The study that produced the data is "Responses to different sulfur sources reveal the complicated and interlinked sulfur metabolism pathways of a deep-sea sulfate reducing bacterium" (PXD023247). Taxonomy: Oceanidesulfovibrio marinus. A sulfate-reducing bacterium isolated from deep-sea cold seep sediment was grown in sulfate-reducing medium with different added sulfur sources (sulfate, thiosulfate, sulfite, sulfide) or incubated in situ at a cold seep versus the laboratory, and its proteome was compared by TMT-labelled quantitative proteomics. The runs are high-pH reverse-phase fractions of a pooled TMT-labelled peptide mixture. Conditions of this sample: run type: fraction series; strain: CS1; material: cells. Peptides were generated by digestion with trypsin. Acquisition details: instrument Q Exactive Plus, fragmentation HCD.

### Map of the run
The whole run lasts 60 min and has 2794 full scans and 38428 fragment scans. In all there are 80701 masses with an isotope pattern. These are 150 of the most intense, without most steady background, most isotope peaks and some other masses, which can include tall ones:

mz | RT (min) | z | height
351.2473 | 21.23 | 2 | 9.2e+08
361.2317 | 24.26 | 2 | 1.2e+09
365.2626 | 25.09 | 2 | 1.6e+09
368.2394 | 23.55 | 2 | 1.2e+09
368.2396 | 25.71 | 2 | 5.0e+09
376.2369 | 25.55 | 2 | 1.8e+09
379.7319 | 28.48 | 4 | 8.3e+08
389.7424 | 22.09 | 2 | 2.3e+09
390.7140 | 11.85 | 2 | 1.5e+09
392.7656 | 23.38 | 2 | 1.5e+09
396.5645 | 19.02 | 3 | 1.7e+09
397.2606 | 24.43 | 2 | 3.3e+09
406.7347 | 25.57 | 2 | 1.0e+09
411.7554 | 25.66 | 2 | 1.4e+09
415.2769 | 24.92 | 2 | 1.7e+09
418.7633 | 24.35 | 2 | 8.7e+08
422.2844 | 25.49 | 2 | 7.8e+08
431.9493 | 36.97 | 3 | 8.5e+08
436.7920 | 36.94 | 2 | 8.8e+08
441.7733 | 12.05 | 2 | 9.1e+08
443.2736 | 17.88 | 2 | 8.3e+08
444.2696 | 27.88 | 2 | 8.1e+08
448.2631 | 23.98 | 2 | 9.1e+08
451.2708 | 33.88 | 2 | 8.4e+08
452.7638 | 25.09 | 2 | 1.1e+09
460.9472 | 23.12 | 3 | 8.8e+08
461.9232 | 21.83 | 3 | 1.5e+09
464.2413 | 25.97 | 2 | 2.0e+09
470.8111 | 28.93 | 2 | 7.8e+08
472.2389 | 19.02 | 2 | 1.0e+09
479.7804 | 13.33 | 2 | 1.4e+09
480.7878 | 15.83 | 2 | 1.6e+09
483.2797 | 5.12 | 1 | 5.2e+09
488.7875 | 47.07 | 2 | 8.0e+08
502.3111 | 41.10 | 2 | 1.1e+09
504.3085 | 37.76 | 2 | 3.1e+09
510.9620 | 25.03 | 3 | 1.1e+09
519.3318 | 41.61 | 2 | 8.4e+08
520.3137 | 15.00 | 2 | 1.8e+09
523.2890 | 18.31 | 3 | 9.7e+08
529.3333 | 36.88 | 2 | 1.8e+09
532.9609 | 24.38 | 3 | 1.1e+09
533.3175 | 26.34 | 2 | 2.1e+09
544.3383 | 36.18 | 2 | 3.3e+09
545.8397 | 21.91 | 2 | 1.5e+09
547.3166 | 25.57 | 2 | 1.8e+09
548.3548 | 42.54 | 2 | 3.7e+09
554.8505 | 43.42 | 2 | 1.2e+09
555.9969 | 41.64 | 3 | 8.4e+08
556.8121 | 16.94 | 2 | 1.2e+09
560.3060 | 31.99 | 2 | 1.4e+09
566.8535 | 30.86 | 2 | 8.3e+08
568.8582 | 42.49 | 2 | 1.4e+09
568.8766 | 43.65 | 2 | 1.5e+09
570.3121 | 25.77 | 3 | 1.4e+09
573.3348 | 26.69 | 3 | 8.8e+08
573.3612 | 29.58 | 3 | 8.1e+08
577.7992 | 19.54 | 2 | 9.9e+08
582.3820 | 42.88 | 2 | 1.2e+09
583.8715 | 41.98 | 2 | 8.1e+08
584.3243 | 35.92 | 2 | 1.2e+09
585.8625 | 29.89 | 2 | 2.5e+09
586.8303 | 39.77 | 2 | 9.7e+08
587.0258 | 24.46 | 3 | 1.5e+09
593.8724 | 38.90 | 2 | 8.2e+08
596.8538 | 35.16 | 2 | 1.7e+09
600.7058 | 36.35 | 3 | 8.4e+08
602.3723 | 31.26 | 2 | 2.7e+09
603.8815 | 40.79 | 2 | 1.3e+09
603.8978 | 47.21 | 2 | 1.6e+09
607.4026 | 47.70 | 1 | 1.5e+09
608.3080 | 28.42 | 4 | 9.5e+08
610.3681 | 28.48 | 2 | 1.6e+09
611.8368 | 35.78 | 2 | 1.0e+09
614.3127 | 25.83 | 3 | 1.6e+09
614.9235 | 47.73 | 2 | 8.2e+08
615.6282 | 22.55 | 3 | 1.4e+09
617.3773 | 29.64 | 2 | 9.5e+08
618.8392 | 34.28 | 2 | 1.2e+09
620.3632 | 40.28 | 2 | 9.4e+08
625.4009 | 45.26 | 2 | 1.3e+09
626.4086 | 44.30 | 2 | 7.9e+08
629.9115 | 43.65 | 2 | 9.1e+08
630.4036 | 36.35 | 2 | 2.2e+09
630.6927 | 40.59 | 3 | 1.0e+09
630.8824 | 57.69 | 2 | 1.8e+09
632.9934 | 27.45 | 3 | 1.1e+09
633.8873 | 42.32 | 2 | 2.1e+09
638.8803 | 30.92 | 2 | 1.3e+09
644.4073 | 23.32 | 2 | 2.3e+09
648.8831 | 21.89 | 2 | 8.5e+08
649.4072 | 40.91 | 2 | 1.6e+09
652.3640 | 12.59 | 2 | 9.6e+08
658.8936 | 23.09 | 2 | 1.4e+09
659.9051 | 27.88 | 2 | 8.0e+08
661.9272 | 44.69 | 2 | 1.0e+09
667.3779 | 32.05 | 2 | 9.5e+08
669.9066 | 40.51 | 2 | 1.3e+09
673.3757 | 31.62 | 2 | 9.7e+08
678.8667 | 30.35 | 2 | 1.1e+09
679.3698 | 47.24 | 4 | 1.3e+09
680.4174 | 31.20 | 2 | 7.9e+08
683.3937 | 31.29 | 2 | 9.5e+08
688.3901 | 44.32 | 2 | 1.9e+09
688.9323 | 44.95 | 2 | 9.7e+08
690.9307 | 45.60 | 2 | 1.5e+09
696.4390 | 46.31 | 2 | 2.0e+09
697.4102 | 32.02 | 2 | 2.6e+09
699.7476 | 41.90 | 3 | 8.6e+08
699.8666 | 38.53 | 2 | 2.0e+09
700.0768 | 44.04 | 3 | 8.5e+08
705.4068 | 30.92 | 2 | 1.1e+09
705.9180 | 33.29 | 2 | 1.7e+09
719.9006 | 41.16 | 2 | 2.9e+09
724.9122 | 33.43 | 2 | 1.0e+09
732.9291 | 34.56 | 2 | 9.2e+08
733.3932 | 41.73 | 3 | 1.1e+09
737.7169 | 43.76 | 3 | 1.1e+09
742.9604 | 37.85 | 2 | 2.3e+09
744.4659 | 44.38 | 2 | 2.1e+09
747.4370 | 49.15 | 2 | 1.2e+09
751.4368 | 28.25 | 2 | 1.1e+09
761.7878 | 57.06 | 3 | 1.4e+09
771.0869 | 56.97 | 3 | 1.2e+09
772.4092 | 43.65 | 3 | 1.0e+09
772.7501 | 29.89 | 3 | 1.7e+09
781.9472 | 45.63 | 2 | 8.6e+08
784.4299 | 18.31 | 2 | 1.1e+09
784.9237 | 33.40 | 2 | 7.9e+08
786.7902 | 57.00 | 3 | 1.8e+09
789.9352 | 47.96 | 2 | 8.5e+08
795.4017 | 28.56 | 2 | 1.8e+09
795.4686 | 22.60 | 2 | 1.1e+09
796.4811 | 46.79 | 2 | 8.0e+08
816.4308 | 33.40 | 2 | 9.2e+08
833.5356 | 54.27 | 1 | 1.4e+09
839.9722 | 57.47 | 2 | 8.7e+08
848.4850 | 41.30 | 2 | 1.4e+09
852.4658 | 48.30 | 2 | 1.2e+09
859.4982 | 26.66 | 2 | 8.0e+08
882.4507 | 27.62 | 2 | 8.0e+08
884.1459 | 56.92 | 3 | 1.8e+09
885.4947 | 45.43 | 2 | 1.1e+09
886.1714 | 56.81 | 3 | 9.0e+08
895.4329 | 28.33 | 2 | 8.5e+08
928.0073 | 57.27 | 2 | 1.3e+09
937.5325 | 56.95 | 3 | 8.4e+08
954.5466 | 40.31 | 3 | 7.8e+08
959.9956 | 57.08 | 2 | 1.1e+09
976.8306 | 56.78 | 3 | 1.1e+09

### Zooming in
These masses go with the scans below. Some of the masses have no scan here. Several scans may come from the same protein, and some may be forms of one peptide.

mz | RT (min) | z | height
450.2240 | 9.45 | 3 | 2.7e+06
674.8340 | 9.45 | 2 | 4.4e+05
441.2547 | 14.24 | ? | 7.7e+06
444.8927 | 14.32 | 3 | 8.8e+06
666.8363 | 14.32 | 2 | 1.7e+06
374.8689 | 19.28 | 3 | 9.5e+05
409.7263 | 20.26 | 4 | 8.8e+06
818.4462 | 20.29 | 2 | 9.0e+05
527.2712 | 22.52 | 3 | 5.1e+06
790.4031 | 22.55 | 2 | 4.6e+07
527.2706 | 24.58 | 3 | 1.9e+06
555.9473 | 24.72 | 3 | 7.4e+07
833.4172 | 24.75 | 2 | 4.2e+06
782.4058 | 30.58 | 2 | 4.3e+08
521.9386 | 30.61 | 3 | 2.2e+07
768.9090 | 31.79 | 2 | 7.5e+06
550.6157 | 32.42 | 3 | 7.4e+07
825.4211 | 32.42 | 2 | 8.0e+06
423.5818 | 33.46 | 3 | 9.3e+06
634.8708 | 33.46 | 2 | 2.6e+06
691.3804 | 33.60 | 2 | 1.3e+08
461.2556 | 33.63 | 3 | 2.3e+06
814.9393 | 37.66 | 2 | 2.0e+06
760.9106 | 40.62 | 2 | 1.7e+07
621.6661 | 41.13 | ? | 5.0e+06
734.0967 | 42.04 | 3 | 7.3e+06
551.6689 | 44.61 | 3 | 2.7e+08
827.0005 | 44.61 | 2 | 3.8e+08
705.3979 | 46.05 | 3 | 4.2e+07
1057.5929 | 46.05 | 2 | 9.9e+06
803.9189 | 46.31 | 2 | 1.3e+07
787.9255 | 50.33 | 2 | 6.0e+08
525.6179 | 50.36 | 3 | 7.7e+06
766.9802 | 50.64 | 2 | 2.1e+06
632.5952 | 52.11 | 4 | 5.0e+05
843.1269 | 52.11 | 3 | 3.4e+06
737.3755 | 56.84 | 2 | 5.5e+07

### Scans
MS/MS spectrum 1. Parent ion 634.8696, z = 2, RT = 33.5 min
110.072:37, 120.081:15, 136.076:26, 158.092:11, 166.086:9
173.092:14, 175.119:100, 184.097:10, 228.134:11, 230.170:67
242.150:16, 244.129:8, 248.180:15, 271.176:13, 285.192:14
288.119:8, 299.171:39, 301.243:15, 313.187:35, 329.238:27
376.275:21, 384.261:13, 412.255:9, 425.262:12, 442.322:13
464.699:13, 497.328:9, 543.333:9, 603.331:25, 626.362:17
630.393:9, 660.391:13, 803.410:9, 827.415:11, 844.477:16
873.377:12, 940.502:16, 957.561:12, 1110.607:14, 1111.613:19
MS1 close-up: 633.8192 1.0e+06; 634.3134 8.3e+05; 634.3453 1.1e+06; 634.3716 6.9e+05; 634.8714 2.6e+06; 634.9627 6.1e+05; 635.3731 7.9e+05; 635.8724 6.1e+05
Peaks accounted for:
mz,ion
175.119,y1 +R
425.262,y3 +LH
827.415,y6 +WSE
940.502,y7 +I
329.238,b1 +[TMT6plex]-V
442.322,b2 +I
844.477,b5 +WSE
957.561,b6 +L
158.092,y1-NH3
301.243,a1
626.362,parent-NH3²⁺
110.072,H immonium
230.170,cleaved tag
Match: [TMT6plex]-VIWSELHR (confidence 99%)

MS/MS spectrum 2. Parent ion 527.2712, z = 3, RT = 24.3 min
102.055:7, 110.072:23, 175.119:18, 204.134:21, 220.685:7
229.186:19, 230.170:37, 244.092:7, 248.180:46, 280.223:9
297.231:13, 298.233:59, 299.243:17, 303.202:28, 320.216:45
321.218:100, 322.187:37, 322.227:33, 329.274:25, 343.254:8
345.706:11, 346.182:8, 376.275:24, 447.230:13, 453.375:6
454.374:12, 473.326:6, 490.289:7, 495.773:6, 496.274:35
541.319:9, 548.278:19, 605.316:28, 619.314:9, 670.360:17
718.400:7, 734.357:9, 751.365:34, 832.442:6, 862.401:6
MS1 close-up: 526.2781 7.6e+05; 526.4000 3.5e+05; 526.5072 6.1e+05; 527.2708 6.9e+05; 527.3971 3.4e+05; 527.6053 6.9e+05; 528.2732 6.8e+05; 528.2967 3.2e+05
Peaks accounted for:
mz,ion
175.119,y1 +R
346.182,y3 +GN
447.230,y4 +T
548.278,y5 +T
619.314,y6 +A
862.401,y8 +NE
343.254,b1 +[TMT6plex]-I
490.289,b2 +M[Oxidation]
605.316,b3 +D
718.400,b4 +I
832.442,b5 +N
541.319,b3-CH4SO
102.055,E immonium
230.170,cleaved tag
Match: [TMT6plex]-IM[Oxidation]DINEATTGNR (confidence 99%)

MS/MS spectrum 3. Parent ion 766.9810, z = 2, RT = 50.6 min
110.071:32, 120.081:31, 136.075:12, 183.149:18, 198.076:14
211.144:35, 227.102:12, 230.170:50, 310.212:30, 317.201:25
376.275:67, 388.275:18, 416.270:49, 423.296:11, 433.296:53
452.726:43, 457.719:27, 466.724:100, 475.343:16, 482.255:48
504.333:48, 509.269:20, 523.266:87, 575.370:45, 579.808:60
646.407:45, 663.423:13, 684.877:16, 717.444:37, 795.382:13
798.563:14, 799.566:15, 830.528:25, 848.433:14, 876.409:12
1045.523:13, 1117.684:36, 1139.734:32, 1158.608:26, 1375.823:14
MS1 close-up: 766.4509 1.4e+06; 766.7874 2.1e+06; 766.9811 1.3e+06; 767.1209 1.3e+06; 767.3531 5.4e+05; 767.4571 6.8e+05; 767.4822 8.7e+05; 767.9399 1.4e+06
Peaks accounted for:
mz,ion
376.275,y1 +K[TMT6plex]
663.423,y4 +SSL
1117.684,y8
317.201,b1 +[TMT6plex]-S
416.270,b2 +V
388.275,a2
230.170,cleaved tag
Match: [TMT6plex]-SVPLMISSLK[TMT6plex] (confidence 90%)
Another precursor seems to contribute: [TMT6plex]-HDPESHLIPLVLAAAAGK[TMT6plex], charge 3, m/z 766.45; its peaks: y2 433.296, b2 482.255, y3 504.333, y4 575.370, y5 646.407, y6 717.444, b5 795.382, y7 830.528, b7 1045.523, y10 1139.734, b8 1158.608

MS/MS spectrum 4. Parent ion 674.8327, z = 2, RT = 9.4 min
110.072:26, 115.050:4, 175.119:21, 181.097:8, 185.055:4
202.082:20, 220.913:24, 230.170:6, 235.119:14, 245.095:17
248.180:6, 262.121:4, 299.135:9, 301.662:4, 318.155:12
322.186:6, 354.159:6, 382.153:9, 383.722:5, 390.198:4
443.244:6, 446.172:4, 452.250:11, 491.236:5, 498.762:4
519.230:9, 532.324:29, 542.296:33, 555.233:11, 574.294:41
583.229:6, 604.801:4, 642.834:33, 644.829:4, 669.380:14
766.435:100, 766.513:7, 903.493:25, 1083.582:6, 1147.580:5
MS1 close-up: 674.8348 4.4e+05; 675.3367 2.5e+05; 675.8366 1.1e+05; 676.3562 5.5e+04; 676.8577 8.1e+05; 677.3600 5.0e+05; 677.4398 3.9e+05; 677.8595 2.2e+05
Peaks accounted for:
mz,ion
175.119,y1 +R
322.186,y2 +F
532.324,y4 +PL
669.380,y5 +H
766.435,y6 +P
383.722,y6²⁺
903.493,y7 +H
452.250,y7²⁺
1147.580,y9 +PM[Oxidation]
574.294,y9²⁺
202.082,b2 +SN
299.135,b3 +P
446.172,b4 +M[Oxidation]
583.229,b5 +H
1083.582,y9-CH4SO
542.296,y9-CH4SO²⁺
185.055,b2-NH3
519.230,b5-CH4SO
555.233,a5
642.834,parent-CH4SO²⁺
235.119,int HP
245.095,int PM[Oxidation]
382.153,int PM[Oxidation]H
110.072,H immonium
Match: SNPM[Oxidation]HPHPLFR (confidence 99%)

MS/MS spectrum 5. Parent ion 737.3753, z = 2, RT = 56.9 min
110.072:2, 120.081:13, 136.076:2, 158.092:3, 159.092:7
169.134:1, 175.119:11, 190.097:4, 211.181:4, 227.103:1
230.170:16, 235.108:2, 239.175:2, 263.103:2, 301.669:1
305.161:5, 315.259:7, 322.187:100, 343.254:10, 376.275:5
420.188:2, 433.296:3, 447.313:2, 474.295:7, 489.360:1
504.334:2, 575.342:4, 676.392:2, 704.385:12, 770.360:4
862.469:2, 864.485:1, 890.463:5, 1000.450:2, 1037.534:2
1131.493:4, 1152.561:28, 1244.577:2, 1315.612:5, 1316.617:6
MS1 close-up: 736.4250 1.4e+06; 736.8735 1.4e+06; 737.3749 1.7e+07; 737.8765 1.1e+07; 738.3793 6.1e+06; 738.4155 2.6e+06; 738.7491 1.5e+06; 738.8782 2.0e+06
Peaks accounted for:
mz,ion
175.119,y1 +R
322.187,y2 +F
770.360,y5 +WFD
1000.450,y7 +TE
1131.493,y8 +M
343.254,b1 +[TMT6plex]-L
474.295,b2 +M
575.342,b3 +T
704.385,b4 +E
890.463,b5 +W
1037.534,b6 +F
1152.561,b7 +D
158.092,y1-NH3
305.161,y2-NH3
420.188,y3-NH3
315.259,a1
676.392,a4
862.469,a5
235.108,int FD-CO
263.103,int FD
120.081,F immonium
159.092,W immonium
230.170,cleaved tag
Match: [TMT6plex]-LMTEWFDFR (confidence 99%)

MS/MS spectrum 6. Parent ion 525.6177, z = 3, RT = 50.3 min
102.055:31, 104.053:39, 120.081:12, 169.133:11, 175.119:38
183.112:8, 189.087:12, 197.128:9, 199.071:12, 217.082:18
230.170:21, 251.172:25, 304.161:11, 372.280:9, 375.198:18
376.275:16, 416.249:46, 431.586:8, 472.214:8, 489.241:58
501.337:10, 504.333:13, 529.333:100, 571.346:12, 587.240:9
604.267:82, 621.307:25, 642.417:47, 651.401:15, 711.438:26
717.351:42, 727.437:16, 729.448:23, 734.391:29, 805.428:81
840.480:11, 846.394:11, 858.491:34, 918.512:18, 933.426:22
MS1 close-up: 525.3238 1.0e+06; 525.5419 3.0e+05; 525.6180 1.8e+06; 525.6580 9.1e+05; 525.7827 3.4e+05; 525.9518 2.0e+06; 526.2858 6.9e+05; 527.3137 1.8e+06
Peaks accounted for:
mz,ion
175.119,y1 +R
304.161,y2 +E
375.198,y3 +A
489.241,y4 +N
604.267,y5 +D
717.351,y6 +L
846.394,y7 +E
933.426,y8 +S
416.249,b1 +[TMT6plex]-W
529.333,b2 +I
642.417,b3 +L
729.448,b4 +S
858.491,b5 +E
472.214,y4-NH3
587.240,y5-NH3
711.438,b4-H2O
840.480,b5-H2O
501.337,a2
189.087,int SE-CO
199.071,int SE-H2O
217.082,int SE
102.055,E immonium
230.170,cleaved tag
Match: [TMT6plex]-WILSELDNAER (confidence 99%)

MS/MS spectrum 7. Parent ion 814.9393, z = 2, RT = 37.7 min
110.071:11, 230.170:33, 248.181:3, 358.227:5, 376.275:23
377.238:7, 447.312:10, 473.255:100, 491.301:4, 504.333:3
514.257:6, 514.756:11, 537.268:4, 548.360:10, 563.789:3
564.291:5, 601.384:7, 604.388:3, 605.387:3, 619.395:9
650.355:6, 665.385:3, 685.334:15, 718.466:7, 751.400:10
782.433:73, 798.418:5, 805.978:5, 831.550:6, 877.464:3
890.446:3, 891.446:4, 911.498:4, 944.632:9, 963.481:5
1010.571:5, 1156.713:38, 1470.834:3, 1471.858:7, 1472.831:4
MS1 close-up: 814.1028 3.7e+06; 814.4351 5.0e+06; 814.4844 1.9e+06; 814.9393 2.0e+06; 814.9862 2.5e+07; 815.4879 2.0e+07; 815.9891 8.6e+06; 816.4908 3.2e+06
Peaks accounted for:
mz,ion
376.275,y1 +K[TMT6plex]
447.312,y2 +A
665.385,y4 +AM[Oxidation]
877.464,y6 +PD
377.238,b1 +[TMT6plex]-F
537.268,b2 +C[Carbamidomethyl]
650.355,b3 +L
751.400,b4 +T
963.481,b6 +PD
601.384,y4-CH4SO
782.433,parent-CH4SO²⁺
230.170,cleaved tag
Match: [TMT6plex]-FC[Carbamidomethyl]LTPDAM[Oxidation]AK[TMT6plex] picked at isotope +1 (confidence 99%)

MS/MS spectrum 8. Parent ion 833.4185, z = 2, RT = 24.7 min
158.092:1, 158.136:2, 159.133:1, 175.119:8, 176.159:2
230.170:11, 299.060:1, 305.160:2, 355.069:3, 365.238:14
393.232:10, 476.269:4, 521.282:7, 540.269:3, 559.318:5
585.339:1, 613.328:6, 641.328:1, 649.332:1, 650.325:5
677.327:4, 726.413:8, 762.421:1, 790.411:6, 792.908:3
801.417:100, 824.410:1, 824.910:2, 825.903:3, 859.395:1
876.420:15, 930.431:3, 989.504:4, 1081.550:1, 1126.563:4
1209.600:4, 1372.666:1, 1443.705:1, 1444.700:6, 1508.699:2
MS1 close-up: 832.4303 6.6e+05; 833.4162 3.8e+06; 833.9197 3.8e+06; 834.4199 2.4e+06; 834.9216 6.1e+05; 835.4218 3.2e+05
Peaks accounted for:
mz,ion
175.119,y1 +R
521.282,y4 +AQF
650.325,y5 +E
876.420,y7 +PE
989.504,y8 +L
1126.563,y9 +H
393.232,b1 +[TMT6plex]-Y
540.269,b2 +M[Oxidation]
677.327,b3 +H
790.411,b4 +L
158.092,y1-NH3
305.160,y2-NH3
859.395,y7-NH3
1209.600,y10-CH4SO
476.269,b2-CH4SO
613.328,b3-CH4SO
726.413,b4-CH4SO
1081.550,b7-CH4SO
365.238,a1
649.332,a3
762.421,a4
801.417,parent-CH4SO²⁺
824.410,parent-H2O²⁺
824.910,parent-NH3²⁺
230.170,cleaved tag
Match: [TMT6plex]-YM[Oxidation]HLPEEAQFR (confidence 99%)

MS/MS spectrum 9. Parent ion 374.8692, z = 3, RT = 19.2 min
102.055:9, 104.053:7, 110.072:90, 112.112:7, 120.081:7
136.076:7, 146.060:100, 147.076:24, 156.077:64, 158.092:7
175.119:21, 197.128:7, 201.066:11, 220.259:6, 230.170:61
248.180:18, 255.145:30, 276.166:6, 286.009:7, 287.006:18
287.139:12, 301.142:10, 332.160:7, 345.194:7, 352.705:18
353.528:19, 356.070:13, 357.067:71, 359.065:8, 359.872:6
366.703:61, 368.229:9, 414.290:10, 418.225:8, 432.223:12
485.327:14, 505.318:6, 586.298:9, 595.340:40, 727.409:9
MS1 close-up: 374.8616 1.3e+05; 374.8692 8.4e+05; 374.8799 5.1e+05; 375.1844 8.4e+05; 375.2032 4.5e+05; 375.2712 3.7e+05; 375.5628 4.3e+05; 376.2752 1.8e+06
Peaks accounted for:
mz,ion
147.076,y1 +Q
345.194,b1 +[TMT6plex]-D
595.340,b3 +IH
366.703,b4²⁺ +H
432.223,b5²⁺ +M
104.053,M immonium
110.072,H immonium
230.170,cleaved tag
Match: [TMT6plex]-DIHHMIQ (confidence 95%)

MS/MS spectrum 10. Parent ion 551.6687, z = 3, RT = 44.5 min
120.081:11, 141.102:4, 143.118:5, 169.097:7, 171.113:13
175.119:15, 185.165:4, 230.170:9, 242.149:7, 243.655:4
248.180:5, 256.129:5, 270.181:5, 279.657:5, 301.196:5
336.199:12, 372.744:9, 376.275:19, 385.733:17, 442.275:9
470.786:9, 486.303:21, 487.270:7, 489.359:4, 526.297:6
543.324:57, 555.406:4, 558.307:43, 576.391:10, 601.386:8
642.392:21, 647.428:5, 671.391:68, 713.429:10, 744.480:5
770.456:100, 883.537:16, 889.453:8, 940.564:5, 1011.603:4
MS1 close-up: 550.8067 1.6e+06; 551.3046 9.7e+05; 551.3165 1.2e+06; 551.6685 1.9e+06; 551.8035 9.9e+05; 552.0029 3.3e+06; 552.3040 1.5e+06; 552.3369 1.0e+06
Peaks accounted for:
mz,ion
175.119,y1 +R
486.303,y4 +PTL
243.655,y4²⁺
543.324,y5 +G
642.392,y6 +V
713.429,y7 +A
385.733,y8²⁺ +G
442.275,y9²⁺ +L
487.270,b2 +[TMT6plex]-EQ
558.307,b3 +A
671.391,b4 +L
770.456,b5 +V
883.537,b6 +L
940.564,b7 +G
1011.603,b8 +A
526.297,y5-NH3
143.118,int LG-CO
171.113,int LG
242.149,int LGA
256.129,int GPT
270.181,int VLG
230.170,cleaved tag
Match: [TMT6plex]-EQALVLGAVGPTLR (confidence 99%)

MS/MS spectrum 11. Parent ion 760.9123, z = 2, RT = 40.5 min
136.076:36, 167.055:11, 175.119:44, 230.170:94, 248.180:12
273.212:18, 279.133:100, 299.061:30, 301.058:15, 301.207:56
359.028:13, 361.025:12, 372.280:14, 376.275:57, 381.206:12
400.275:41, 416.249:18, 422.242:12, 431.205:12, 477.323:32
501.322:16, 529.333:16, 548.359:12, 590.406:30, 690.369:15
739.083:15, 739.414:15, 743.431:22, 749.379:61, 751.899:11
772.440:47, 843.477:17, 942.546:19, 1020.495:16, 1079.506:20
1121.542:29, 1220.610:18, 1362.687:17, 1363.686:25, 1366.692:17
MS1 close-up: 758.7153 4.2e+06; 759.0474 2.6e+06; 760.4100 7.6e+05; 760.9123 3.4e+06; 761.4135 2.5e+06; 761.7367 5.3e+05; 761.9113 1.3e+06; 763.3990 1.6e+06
Peaks accounted for:
mz,ion
175.119,y1 +R
749.379,y6
1020.495,y9 +GVD
1121.542,y10 +T
1220.610,y11 +V
301.207,b1 +[TMT6plex]-A
400.275,b2 +V
501.322,b3 +T
772.440,b6 +GVD
843.477,b7 +A
942.546,b8 +V
431.205,y3-NH3
273.212,a1
372.280,a2
751.899,parent-H2O²⁺
230.170,cleaved tag
Match: [TMT6plex]-AVTGVDAVMC[Carbamidomethyl]LR (confidence 99%)

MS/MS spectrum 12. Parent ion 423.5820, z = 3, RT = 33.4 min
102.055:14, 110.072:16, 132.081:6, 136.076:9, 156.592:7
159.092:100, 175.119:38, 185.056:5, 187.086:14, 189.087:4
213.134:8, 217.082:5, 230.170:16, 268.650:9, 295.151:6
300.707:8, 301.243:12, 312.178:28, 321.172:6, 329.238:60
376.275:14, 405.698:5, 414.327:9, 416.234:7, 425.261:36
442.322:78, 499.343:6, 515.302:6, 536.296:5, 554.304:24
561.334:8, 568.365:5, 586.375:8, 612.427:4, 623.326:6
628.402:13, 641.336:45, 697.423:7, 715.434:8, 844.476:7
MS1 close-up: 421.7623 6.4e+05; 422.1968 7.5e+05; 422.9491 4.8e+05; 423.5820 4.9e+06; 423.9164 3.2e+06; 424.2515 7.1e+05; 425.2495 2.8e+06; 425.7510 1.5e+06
Same neutral mass as scan 1, at another charge and at about the same time. The peaks in common include scan 1's b1, b2, b5, y1 and y3.
Peaks accounted for:
mz,ion
175.119,y1 +R
312.178,y2 +H
156.592,y2²⁺
425.261,y3 +L
213.134,y3²⁺
554.304,y4 +E
641.336,y5 +S
321.172,y5²⁺
329.238,b1 +[TMT6plex]-V
442.322,b2 +I
628.402,b3 +W
715.434,b4 +S
844.476,b5 +E
295.151,y2-NH3
536.296,y4-H2O
268.650,y4-H2O²⁺
623.326,y5-H2O
405.698,y6-NH3²⁺
697.423,b4-H2O
301.243,a1
414.327,a2
189.087,int SE-CO
217.082,int SE
102.055,E immonium
110.072,H immonium
159.092,W immonium
230.170,cleaved tag
Match: [TMT6plex]-VIWSELHR (confidence 99%)

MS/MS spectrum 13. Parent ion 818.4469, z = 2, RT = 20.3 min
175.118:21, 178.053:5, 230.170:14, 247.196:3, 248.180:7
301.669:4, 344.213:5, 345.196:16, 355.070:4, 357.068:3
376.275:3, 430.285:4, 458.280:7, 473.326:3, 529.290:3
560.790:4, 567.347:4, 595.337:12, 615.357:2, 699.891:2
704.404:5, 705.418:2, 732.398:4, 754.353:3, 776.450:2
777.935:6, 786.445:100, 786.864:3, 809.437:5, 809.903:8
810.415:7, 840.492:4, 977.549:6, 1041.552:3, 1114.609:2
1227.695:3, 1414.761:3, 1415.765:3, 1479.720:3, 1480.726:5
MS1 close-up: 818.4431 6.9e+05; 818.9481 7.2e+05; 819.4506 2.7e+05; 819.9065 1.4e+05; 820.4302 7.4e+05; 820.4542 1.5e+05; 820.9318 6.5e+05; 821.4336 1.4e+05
Peaks accounted for:
mz,ion
175.118,y1 +R
1041.552,y8
345.196,b1 +[TMT6plex]-D
458.280,b2 +I
595.337,b3 +H
732.398,b4 +H
560.790,b7²⁺ +M[Oxidation]IQ
840.492,y7-CH4SO
977.549,y8-CH4SO
1114.609,y9-CH4SO
1227.695,y10-CH4SO
430.285,a2
567.347,a3
704.404,a4
786.445,parent-CH4SO²⁺
809.437,parent-H2O²⁺
230.170,cleaved tag
Match: [TMT6plex]-DIHHM[Oxidation]IQIVER (confidence 99%)

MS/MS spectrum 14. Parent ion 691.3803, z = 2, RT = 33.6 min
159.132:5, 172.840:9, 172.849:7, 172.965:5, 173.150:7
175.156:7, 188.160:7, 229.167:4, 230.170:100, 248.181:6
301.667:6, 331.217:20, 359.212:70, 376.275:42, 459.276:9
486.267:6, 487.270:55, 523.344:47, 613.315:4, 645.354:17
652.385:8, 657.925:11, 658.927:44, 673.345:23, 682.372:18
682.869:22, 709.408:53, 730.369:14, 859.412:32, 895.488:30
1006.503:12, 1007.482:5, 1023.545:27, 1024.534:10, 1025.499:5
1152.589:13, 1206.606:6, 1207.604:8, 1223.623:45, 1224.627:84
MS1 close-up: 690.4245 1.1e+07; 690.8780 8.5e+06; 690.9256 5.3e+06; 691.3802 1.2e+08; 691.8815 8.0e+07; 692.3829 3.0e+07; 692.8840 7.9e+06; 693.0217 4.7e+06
Peaks accounted for:
mz,ion
376.275,y1 +K[TMT6plex]
523.344,y2 +F
652.385,y3 +E
709.408,y4 +G
895.488,y5 +W
1023.545,y6 +Q
359.212,b1 +[TMT6plex]-E
487.270,b2 +Q
673.345,b3 +W
730.369,b4 +G
859.412,b5 +E
331.217,a1
459.276,a2
645.354,a3
682.372,parent-H2O²⁺
682.869,parent-NH3²⁺
230.170,cleaved tag
Match: [TMT6plex]-EQWGEFK[TMT6plex] (confidence 99%)

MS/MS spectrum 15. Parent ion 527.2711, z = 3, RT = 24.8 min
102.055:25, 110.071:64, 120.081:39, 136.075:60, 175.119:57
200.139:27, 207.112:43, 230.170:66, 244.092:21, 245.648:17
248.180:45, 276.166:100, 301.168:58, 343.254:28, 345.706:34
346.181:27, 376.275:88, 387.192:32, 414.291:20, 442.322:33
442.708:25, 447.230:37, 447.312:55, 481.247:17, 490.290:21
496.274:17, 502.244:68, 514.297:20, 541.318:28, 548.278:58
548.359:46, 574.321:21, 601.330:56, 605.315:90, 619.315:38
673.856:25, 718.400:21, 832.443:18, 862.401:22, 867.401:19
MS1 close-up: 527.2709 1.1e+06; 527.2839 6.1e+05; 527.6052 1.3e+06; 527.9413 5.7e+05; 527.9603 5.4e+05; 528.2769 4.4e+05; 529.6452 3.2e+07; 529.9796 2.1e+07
Same precursor as scan 2. Shared peaks include that scan's b4, b5, y1, y3, y4, y5, y6 and y8.
Peaks accounted for:
mz,ion
175.119,y1 +R
346.181,y3 +GN
447.230,y4 +T
548.278,y5 +T
619.315,y6 +A
862.401,y8 +NE
343.254,b1 +[TMT6plex]-I
490.290,b2 +M[Oxidation]
605.315,b3 +D
718.400,b4 +I
832.443,b5 +N
541.318,b3-CH4SO
102.055,E immonium
230.170,cleaved tag
Match: [TMT6plex]-IM[Oxidation]DINEATTGNR (confidence 99%)

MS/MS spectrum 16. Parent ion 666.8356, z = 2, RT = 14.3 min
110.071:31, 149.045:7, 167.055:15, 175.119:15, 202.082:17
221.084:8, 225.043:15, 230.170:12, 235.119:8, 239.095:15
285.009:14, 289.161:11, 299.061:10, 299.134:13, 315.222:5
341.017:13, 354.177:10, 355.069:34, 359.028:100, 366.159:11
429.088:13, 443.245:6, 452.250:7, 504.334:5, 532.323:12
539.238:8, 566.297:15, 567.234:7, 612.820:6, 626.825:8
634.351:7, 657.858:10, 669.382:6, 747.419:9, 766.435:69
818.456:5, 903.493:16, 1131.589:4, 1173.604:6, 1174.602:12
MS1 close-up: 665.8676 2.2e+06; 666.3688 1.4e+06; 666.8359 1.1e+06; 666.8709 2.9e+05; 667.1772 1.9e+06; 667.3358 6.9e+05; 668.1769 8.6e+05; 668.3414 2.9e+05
Relative to scan 4, this peptide measures about 15.99 Da lighter. Recurring here: scan 4's b2, b3, y1, y4, y5, y6, y7 and y7²⁺. Shifted by that mass, divided by the ion's charge: scan 4's b5 to 567.234, y9 to 1131.589, y9²⁺ to 566.297.
Peaks accounted for:
mz,ion
175.119,y1 +R
532.323,y4 +PLF
669.382,y5 +H
766.435,y6 +P
903.493,y7 +H
452.250,y7²⁺
1131.589,y9 +PM
566.297,y9²⁺
202.082,b2 +SN
299.134,b3 +P
567.234,b5 +MH
539.238,a5
366.159,int PMH
110.071,H immonium
Match: SNPMHPHPLFR (confidence 99%)

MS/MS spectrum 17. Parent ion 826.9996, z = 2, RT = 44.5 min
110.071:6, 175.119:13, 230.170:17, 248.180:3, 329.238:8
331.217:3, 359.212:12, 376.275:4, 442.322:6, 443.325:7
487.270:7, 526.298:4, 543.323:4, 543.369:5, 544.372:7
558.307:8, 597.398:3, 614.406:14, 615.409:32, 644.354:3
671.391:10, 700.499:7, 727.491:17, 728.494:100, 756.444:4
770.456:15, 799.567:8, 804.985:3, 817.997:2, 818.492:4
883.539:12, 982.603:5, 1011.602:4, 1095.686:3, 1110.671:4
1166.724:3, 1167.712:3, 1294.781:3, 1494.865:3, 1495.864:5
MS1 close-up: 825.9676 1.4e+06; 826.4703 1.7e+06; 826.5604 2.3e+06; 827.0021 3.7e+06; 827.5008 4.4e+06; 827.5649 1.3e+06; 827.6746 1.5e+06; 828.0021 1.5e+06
Same neutral mass as scan 10, at another charge and at about the same time. The peaks in common include that scan's b2, b3, b4, b5, b6, b8, y1 and y5.
Peaks accounted for:
mz,ion
175.119,y1 +R
543.323,y5
982.603,y10
1095.686,y11 +L
1166.724,y12 +A
1294.781,y13 +Q
359.212,b1 +[TMT6plex]-E
487.270,b2 +Q
558.307,b3 +A
671.391,b4 +L
770.456,b5 +V
883.539,b6 +L
1011.602,b8 +GA
1110.671,b9 +V
526.298,y5-NH3
331.217,a1
817.997,parent-H2O²⁺
230.170,cleaved tag
818.492,parent-H2O²⁺ M+1
Match: [TMT6plex]-EQALVLGAVGPTLR (confidence 99%)

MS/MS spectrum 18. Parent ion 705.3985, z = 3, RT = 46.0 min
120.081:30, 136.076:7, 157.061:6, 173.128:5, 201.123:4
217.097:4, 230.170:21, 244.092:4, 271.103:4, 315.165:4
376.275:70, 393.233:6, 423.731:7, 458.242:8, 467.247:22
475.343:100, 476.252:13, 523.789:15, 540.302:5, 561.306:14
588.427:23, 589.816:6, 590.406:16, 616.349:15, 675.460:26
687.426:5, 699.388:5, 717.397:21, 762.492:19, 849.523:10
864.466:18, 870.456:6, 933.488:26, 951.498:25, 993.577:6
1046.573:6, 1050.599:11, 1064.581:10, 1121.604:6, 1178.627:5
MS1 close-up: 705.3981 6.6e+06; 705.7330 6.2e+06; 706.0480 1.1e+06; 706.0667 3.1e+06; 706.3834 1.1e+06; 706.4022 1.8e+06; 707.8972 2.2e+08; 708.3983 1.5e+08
Peaks accounted for:
mz,ion
376.275,y1 +K[TMT6plex]
475.343,y2 +V
588.427,y3 +I
675.460,y4 +S
762.492,y5 +S
849.523,y6 +S
993.577,y8 +GS
1050.599,y9 +G
616.349,b4
717.397,b5 +T
864.466,b6 +F
951.498,b7 +S
1064.581,b8 +L
1121.604,b9 +G
1178.627,b10 +G
933.488,b7-H2O
1046.573,b8-H2O
173.128,int SL-CO
201.123,int SL
315.165,int SLGG
120.081,F immonium
230.170,cleaved tag
Match: [TMT6plex]-LSADTFSLGGSSSSIVK[TMT6plex] (confidence 99%)

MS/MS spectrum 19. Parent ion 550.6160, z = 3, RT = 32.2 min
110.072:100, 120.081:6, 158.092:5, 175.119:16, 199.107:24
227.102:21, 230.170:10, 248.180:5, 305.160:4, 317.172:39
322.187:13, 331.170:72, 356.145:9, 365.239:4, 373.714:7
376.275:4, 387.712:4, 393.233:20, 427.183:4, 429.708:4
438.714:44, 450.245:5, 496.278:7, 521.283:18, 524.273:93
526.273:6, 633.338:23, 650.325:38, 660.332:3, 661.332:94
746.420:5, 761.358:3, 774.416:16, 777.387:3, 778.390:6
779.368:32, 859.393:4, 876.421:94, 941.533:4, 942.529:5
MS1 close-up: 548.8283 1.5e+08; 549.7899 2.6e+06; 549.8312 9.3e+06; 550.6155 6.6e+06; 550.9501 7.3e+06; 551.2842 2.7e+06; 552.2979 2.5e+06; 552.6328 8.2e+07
Relative to scan 8, the neutral mass is about 16.00 Da lighter. Recurring here: that scan's b1, y1, y4, y5 and y7. Shifted by that mass: that scan's b2 to 524.273, b3 to 661.332, b4 to 774.416.
Peaks accounted for:
mz,ion
175.119,y1 +R
322.187,y2 +F
450.245,y3 +Q
521.283,y4 +A
650.325,y5 +E
779.368,y6 +E
876.421,y7 +P
438.714,y7²⁺
393.233,b1 +[TMT6plex]-Y
524.273,b2 +M
661.332,b3 +H
331.170,b3²⁺
774.416,b4 +L
387.712,b4²⁺
158.092,y1-NH3
305.160,y2-NH3
761.358,y6-H2O
859.393,y7-NH3
429.708,y7-H2O²⁺
365.239,a1
496.278,a2
633.338,a3
746.420,a4
199.107,int PE-CO
227.102,int PE
356.145,int PEE
427.183,int PEEA
110.072,H immonium
120.081,F immonium
230.170,cleaved tag
Match: [TMT6plex]-YMHLPEEAQFR (confidence 99%)

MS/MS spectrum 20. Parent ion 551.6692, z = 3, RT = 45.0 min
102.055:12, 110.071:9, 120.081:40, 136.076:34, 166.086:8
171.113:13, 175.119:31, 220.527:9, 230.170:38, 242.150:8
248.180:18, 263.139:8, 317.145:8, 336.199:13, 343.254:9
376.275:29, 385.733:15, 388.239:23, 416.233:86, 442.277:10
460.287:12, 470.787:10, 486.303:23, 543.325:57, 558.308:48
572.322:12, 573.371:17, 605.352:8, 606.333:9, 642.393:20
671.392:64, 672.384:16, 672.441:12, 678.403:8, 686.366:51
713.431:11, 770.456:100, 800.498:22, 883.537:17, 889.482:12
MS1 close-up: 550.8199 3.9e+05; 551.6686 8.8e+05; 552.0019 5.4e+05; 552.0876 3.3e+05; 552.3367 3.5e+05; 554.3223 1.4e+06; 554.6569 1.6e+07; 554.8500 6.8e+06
Same neutral mass as scan 17, in a different charge state. Recurring here: scan 17's b3, b4, b5, b6, y1 and y5.
Peaks accounted for:
mz,ion
175.119,y1 +R
486.303,y4 +PTL
543.325,y5 +G
642.393,y6 +V
713.431,y7 +A
385.733,y8²⁺ +G
558.308,b3 +[TMT6plex]-EQA
671.392,b4 +L
770.456,b5 +V
883.537,b6 +L
171.113,int LG
242.150,int LGA
102.055,E immonium
230.170,cleaved tag
Match: [TMT6plex]-EQALVLGAVGPTLR (confidence 99%)

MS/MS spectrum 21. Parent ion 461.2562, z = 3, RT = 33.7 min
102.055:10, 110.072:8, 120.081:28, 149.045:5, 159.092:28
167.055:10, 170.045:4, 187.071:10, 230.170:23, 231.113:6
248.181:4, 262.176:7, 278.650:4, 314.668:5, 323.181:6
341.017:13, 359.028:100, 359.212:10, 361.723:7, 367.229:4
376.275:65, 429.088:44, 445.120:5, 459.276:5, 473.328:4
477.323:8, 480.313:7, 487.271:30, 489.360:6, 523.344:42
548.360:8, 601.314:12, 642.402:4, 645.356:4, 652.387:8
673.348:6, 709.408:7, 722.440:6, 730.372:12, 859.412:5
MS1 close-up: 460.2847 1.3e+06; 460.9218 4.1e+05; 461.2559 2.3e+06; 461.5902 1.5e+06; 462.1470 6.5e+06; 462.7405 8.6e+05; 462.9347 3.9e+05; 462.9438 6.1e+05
Same neutral mass as scan 14, at another charge and at about the same time. Recurring here: scan 14's b2, b3, b4, b5, y1, y2, y3 and y4.
Peaks accounted for:
mz,ion
376.275,y1 +K[TMT6plex]
523.344,y2 +F
262.176,y2²⁺
652.387,y3 +E
709.408,y4 +G
359.212,b1 +[TMT6plex]-E
487.271,b2 +Q
673.348,b3 +W
730.372,b4 +G
859.412,b5 +E
459.276,a2
645.356,a3
187.071,int GE
102.055,E immonium
120.081,F immonium
159.092,W immonium
230.170,cleaved tag
Match: [TMT6plex]-EQWGEFK[TMT6plex] (confidence 99%)

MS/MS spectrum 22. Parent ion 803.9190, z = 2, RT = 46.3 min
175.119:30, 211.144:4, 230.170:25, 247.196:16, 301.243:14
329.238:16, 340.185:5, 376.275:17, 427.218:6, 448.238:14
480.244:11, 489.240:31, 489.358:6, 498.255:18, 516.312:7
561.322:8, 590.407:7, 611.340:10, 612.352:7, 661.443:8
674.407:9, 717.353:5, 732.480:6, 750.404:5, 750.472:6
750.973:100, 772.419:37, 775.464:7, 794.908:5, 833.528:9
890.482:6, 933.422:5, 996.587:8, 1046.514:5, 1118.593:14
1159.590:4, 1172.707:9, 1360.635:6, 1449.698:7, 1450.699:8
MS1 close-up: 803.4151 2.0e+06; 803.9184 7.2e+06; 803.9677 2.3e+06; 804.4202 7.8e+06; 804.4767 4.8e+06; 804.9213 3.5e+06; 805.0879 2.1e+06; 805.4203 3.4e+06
Against scan 6, the neutral mass is about 31.99 Da heavier. Recurring here: scan 6's y1, y4, y6 and y8. Moved by the same mass: scan 6's b1 to 448.238, b2 to 561.322, b3 to 674.407, b5 to 890.482.
Peaks accounted for:
mz,ion
175.119,y1 +R
489.240,y4 +NAE
717.353,y6 +LD
933.422,y8 +SE
1046.514,y9 +L
1159.590,y10 +I
448.238,b1 +[TMT6plex]-W[Dioxidation]
561.322,b2 +I
674.407,b3 +L
890.482,b5 +SE
1118.593,b7 +LD
794.908,parent-H2O²⁺
230.170,cleaved tag
Match: [TMT6plex]-W[Dioxidation]ILSELDNAER (confidence 90%)

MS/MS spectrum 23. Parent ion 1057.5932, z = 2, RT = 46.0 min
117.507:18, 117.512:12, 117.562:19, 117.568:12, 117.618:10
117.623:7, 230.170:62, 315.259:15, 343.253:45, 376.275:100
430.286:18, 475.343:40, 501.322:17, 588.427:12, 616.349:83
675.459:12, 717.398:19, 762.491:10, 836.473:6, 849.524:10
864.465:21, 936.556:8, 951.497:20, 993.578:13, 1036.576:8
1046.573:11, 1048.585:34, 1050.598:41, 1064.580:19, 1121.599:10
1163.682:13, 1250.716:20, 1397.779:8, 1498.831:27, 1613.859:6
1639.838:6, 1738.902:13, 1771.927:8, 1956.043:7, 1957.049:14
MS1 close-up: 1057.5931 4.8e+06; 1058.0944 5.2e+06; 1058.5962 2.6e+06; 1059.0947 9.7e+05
The same neutral mass as scan 18, in a different charge state and at about the same time. Recurring here: scan 18's y1, y2, y3, y4, y5, y6, y8 and y9.
Peaks accounted for:
mz,ion
376.275,y1 +K[TMT6plex]
475.343,y2 +V
588.427,y3 +I
675.459,y4 +S
762.491,y5 +S
849.524,y6 +S
936.556,y7 +S
993.578,y8 +G
1050.598,y9 +G
1163.682,y10 +L
1250.716,y11 +S
1397.779,y12 +F
1498.831,y13 +T
1613.859,y14 +D
1771.927,y16 +SA
343.253,b1 +[TMT6plex]-L
430.286,b2 +S
501.322,b3 +A
616.349,b4 +D
717.398,b5 +T
864.465,b6 +F
951.497,b7 +S
1064.580,b8 +L
1121.599,b9 +G
1639.838,b15
1738.902,b16 +V
1046.573,b8-H2O
315.259,a1
836.473,a6
1048.585,parent-H2O²⁺
230.170,cleaved tag
Match: [TMT6plex]-LSADTFSLGGSSSSIVK[TMT6plex] (confidence 99%)

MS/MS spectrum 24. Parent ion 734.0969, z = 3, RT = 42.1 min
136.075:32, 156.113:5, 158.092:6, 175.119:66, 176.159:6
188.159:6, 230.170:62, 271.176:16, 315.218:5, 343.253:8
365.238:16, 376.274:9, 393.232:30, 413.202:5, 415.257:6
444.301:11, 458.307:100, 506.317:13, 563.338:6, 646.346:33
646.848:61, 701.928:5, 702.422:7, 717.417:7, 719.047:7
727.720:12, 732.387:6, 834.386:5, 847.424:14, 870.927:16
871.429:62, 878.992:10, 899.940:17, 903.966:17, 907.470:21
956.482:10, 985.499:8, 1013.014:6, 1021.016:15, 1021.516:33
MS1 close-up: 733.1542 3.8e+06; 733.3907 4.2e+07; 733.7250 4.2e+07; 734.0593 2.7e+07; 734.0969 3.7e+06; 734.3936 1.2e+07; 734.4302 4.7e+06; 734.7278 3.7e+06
Peaks accounted for:
mz,ion
175.119,y1 +R
315.218,y3²⁺ +K[TMT6plex]P
415.257,y5²⁺ +AE
878.992,y13²⁺
343.253,b1 +[TMT6plex]-L
444.301,b2 +T
158.092,y1-NH3
136.075,Y immonium
230.170,cleaved tag
Match: [TMT6plex]-LTPPLNYTLEAEK[TMT6plex]PR (confidence 90%)

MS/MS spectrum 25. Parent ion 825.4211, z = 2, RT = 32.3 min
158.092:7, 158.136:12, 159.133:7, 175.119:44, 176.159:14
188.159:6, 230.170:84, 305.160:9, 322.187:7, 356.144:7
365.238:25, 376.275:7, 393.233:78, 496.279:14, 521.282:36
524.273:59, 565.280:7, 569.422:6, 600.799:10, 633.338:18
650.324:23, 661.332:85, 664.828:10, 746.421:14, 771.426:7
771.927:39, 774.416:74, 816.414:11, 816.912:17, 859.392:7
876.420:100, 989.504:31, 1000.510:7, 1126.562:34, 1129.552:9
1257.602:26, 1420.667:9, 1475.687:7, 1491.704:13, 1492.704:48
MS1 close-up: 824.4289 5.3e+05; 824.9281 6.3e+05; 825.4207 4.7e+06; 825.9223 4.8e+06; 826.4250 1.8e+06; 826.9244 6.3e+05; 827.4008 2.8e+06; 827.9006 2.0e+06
Same neutral mass as scan 19, in a different charge state and at about the same time. Shared peaks include that scan's b2, b3, b4, y1, y2, y4, y5 and y7.
Peaks accounted for:
mz,ion
175.119,y1 +R
322.187,y2 +F
521.282,y4 +AQ
650.324,y5 +E
876.420,y7 +PE
989.504,y8 +L
1126.562,y9 +H
1257.602,y10 +M
393.233,b1 +[TMT6plex]-Y
524.273,b2 +M
661.332,b3 +H
774.416,b4 +L
1000.510,b6 +PE
1129.552,b7 +E
565.280,b7²⁺
600.799,b8²⁺ +A
664.828,b9²⁺ +Q
158.092,y1-NH3
305.160,y2-NH3
859.392,y7-NH3
365.238,a1
496.279,a2
633.338,a3
746.421,a4
816.414,parent-H2O²⁺
816.912,parent-NH3²⁺
356.144,int PEE
230.170,cleaved tag
Match: [TMT6plex]-YMHLPEEAQFR (confidence 99%)

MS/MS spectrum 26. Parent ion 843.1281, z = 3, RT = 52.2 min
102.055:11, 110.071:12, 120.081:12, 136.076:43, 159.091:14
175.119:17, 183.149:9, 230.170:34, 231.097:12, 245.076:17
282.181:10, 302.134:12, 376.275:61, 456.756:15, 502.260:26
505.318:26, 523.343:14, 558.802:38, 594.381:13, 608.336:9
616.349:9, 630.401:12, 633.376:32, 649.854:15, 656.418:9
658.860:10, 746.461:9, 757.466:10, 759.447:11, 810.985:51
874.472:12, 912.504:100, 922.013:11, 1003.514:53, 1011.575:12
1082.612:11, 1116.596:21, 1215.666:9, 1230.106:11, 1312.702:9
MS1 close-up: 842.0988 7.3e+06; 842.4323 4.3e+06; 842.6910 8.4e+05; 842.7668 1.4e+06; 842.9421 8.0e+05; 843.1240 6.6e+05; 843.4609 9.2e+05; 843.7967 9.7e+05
Peaks accounted for:
mz,ion
175.119,y1 +R
912.504,y8
456.756,y8²⁺
1011.575,y9 +V
1082.612,y10 +A
1312.702,y12 +TE
630.401,b4
759.447,b5 +E
874.472,b6 +D
1003.514,b7 +E
1116.596,b8 +I
1215.666,b9 +V
231.097,int TE
245.076,int ED
282.181,int PAL
302.134,int TEA
102.055,E immonium
110.071,H immonium
136.076,Y immonium
230.170,cleaved tag
Match: [TMT6plex]-SLTVEDEIVTEAVPALGYVHR (confidence 99%)

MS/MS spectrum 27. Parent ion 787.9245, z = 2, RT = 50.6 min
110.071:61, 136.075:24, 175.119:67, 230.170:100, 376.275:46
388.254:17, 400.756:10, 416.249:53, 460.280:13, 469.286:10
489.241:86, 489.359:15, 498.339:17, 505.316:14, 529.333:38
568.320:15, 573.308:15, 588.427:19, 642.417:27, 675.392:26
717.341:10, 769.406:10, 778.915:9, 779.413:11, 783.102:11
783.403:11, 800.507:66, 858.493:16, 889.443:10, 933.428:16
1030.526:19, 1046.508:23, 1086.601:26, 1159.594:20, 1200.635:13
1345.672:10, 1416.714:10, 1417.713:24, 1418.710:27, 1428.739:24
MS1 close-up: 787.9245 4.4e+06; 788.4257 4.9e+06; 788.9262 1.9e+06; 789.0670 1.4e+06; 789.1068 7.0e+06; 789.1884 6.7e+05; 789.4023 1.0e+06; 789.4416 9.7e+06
The same neutral mass as scan 6, at another charge and at about the same time. Recurring here: scan 6's b1, b2, b3, b5, y1, y4 and y8.
Peaks accounted for:
mz,ion
175.119,y1 +R
489.241,y4 +NAE
933.428,y8
1046.508,y9 +L
1159.594,y10 +I
416.249,b1 +[TMT6plex]-W
529.333,b2 +I
642.417,b3 +L
858.493,b5 +SE
1086.601,b7 +LD
1200.635,b8 +N
388.254,a1
778.915,parent-H2O²⁺
779.413,parent-NH3²⁺
230.170,cleaved tag
Match: [TMT6plex]-WILSELDNAER (confidence 99%)

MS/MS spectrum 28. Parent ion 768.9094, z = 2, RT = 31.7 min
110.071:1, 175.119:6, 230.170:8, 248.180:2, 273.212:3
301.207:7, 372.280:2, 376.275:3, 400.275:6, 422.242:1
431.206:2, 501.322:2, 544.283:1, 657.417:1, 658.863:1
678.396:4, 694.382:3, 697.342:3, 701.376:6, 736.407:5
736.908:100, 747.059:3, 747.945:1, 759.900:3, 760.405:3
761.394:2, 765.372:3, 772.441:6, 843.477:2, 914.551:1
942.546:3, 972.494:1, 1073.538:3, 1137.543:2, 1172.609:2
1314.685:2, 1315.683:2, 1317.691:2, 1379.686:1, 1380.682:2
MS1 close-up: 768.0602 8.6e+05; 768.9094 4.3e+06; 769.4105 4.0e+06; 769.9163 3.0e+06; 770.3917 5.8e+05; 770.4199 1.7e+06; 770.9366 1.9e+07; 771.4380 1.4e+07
Compared with scan 11, the neutral mass is about 15.99 Da heavier. Shared peaks include scan 11's b1, b2, b3, b6, b7, b8 and y1. Shifted by that mass: scan 11's y6 to 765.372, y10 to 1137.543.
Peaks accounted for:
mz,ion
175.119,y1 +R
765.372,y6
1137.543,y10
301.207,b1 +[TMT6plex]-A
400.275,b2 +V
501.322,b3 +T
657.417,b5 +GV
772.441,b6 +D
843.477,b7 +A
942.546,b8 +V
431.206,y3-NH3
701.376,y6-CH4SO
972.494,y9-CH4SO
1073.538,y10-CH4SO
1172.609,y11-CH4SO
273.212,a1
372.280,a2
914.551,a8
736.908,parent-CH4SO²⁺
759.900,parent-H2O²⁺
230.170,cleaved tag
760.405,parent-H2O²⁺ M+1
Match: [TMT6plex]-AVTGVDAVM[Oxidation]C[Carbamidomethyl]LR (confidence 99%)

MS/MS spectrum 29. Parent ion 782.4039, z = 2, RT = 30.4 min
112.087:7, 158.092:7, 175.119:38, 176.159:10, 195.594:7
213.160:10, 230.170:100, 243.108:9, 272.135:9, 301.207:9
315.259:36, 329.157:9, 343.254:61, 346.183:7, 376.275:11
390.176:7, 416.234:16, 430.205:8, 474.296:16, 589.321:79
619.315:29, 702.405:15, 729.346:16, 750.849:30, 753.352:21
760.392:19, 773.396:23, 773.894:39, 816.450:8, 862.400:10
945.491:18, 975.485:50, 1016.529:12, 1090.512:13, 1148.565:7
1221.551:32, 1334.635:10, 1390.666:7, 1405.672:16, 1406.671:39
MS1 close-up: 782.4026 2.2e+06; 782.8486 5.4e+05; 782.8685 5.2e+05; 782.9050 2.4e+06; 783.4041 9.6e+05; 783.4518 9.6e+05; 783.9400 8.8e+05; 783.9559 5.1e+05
Relative to scan 15, the neutral mass is about 16.00 Da lighter. Recurring here: that scan's b1, y1, y3, y6 and y8. Shifted by that mass: that scan's b2 to 474.296, b3 to 589.321, b4 to 702.405, b5 to 816.450.
Peaks accounted for:
mz,ion
175.119,y1 +R
346.183,y3 +GN
619.315,y6 +ATT
862.400,y8 +NE
975.485,y9 +I
1090.512,y10 +D
1221.551,y11 +M
343.254,b1 +[TMT6plex]-I
474.296,b2 +M
589.321,b3 +D
702.405,b4 +I
816.450,b5 +N
945.491,b6 +E
1016.529,b7 +A
158.092,y1-NH3
272.135,y2-NH3
329.157,y3-NH3
430.205,y4-NH3
315.259,a1
773.396,parent-H2O²⁺
773.894,parent-NH3²⁺
112.087,R-NH3 immonium
230.170,cleaved tag
Match: [TMT6plex]-IMDINEATTGNR (confidence 99%)

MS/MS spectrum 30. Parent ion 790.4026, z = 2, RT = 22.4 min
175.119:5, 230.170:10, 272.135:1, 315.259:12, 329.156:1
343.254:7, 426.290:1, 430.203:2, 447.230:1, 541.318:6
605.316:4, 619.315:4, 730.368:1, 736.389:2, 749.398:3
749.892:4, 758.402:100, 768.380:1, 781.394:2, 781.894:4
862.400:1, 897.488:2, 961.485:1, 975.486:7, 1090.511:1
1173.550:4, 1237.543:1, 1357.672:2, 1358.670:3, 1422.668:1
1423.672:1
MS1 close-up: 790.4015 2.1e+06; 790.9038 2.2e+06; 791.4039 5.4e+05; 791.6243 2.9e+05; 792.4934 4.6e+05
Same neutral mass as scan 15, in a different charge state, but 2 min earlier. The peaks in common include scan 15's b1, b3, y1, y4, y6 and y8.
Peaks accounted for:
mz,ion
175.119,y1 +R
447.230,y4 +TGN
619.315,y6 +AT
862.400,y8 +NE
975.486,y9 +I
1090.511,y10 +D
1237.543,y11 +M[Oxidation]
343.254,b1 +[TMT6plex]-I
605.316,b3 +M[Oxidation]D
961.485,b6 +INE
272.135,y2-NH3
329.156,y3-NH3
430.203,y4-NH3
1173.550,y11-CH4SO
426.290,b2-CH4SO
541.318,b3-CH4SO
897.488,b6-CH4SO
315.259,a1
758.402,parent-CH4SO²⁺
781.394,parent-H2O²⁺
781.894,parent-NH3²⁺
230.170,cleaved tag
Match: [TMT6plex]-IM[Oxidation]DINEATTGNR (confidence 99%)

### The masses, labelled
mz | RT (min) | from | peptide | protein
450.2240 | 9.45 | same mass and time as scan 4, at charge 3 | SNPM[Oxidation]HPHPLFR | pyrG
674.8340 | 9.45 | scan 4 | SNPM[Oxidation]HPHPLFR | pyrG
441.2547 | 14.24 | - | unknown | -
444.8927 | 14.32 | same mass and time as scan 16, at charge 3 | SNPMHPHPLFR | pyrG
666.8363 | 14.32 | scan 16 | SNPMHPHPLFR | pyrG
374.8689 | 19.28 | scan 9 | [TMT6plex]-DIHHMIQ | NADH-quinone oxidoreductase subunit D (A0A6P1ZI24)
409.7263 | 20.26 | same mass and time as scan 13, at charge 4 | [TMT6plex]-DIHHM[Oxidation]IQIVER | NADH-quinone oxidoreductase subunit D (A0A6P1ZI24)
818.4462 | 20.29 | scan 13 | [TMT6plex]-DIHHM[Oxidation]IQIVER | NADH-quinone oxidoreductase subunit D (A0A6P1ZI24)
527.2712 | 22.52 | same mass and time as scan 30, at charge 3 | [TMT6plex]-IM[Oxidation]DINEATTGNR | NADH-quinone oxidoreductase subunit D (A0A6P1ZI24)
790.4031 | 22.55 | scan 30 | [TMT6plex]-IM[Oxidation]DINEATTGNR | NADH-quinone oxidoreductase subunit D (A0A6P1ZI24)
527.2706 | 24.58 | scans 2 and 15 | [TMT6plex]-IM[Oxidation]DINEATTGNR | NADH-quinone oxidoreductase subunit D (A0A6P1ZI24)
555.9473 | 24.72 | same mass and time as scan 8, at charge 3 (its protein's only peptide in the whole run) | [TMT6plex]-YM[Oxidation]HLPEEAQFR | Cupin domain-containing protein (A0ABX6NII9) (rests on one peptide)
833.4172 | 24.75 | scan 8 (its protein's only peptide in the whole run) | [TMT6plex]-YM[Oxidation]HLPEEAQFR | Cupin domain-containing protein (A0ABX6NII9) (rests on one peptide)
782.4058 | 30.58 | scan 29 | [TMT6plex]-IMDINEATTGNR | NADH-quinone oxidoreductase subunit D (A0A6P1ZI24)
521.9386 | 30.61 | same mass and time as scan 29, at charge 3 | [TMT6plex]-IMDINEATTGNR | NADH-quinone oxidoreductase subunit D (A0A6P1ZI24)
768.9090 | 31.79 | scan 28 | [TMT6plex]-AVTGVDAVM[Oxidation]C[Carbamidomethyl]LR | pyrB
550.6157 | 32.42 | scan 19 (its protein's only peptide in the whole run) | [TMT6plex]-YMHLPEEAQFR | Cupin domain-containing protein (A0ABX6NII9) (rests on one peptide)
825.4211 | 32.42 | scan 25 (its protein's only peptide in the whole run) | [TMT6plex]-YMHLPEEAQFR | Cupin domain-containing protein (A0ABX6NII9) (rests on one peptide)
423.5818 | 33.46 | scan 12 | [TMT6plex]-VIWSELHR | NADH-quinone oxidoreductase subunit D (A0A6P1ZI24)
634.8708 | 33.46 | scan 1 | [TMT6plex]-VIWSELHR | NADH-quinone oxidoreductase subunit D (A0A6P1ZI24)
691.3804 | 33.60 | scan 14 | [TMT6plex]-EQWGEFK[TMT6plex] | pyrB
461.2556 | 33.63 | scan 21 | [TMT6plex]-EQWGEFK[TMT6plex] | pyrB
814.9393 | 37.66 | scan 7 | [TMT6plex]-FC[Carbamidomethyl]LTPDAM[Oxidation]AK[TMT6plex] picked at isotope +1 | pyrB
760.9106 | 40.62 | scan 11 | [TMT6plex]-AVTGVDAVMC[Carbamidomethyl]LR | pyrB
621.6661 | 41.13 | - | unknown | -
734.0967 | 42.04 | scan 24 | [TMT6plex]-LTPPLNYTLEAEK[TMT6plex]PR | TolC family protein (A0A6P1ZGU8)
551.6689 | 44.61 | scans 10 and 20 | [TMT6plex]-EQALVLGAVGPTLR | NADH-quinone oxidoreductase subunit D (A0A6P1ZI24)
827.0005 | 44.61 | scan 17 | [TMT6plex]-EQALVLGAVGPTLR | NADH-quinone oxidoreductase subunit D (A0A6P1ZI24)
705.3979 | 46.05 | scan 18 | [TMT6plex]-LSADTFSLGGSSSSIVK[TMT6plex] | pyrB
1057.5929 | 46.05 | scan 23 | [TMT6plex]-LSADTFSLGGSSSSIVK[TMT6plex] | pyrB
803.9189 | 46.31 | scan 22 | [TMT6plex]-W[Dioxidation]ILSELDNAER | NADH-quinone oxidoreductase subunit D (A0A6P1ZI24)
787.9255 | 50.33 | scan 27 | [TMT6plex]-WILSELDNAER | NADH-quinone oxidoreductase subunit D (A0A6P1ZI24)
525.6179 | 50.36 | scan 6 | [TMT6plex]-WILSELDNAER | NADH-quinone oxidoreductase subunit D (A0A6P1ZI24)
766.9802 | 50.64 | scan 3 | [TMT6plex]-SVPLMISSLK[TMT6plex] | TolC family protein (A0A6P1ZGU8)
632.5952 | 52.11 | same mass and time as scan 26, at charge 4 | [TMT6plex]-SLTVEDEIVTEAVPALGYVHR | NADH-quinone oxidoreductase subunit D (A0A6P1ZI24)
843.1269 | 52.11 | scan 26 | [TMT6plex]-SLTVEDEIVTEAVPALGYVHR | NADH-quinone oxidoreductase subunit D (A0A6P1ZI24)
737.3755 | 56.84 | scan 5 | [TMT6plex]-LMTEWFDFR | pyrG

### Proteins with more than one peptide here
- Scans 1, 2, 6, 9, 10, 12, 13, 15, 17, 20, 22, 26, 27, 29 and 30: 7 peptides of NADH-quinone oxidoreductase subunit D (DQK91_08940, A0A6P1ZI24). These scans cover residues 22-42, 52-62, 96-103, 134-145, 167-177 and 205-218 of its 358 residues.
- Scans 3 and 24: 2 peptides of TolC family protein (DQK91_16945, A0A6P1ZGU8). These scans cover residues 361-370 and 590-604 of its 617 residues.
- Scans 4, 5 and 16: 2 peptides of CTP synthase (pyrG, A0A6P1ZC07). These scans cover residues 416-424 and 522-532 of its 543 residues.
- Scans 7, 11, 14, 18, 21, 23 and 28: 4 peptides of Aspartate carbamoyltransferase (pyrB, A0ABX6NJ78). These scans cover residues 76-92, 155-161, 218-229 and 250-259 of its 319 residues.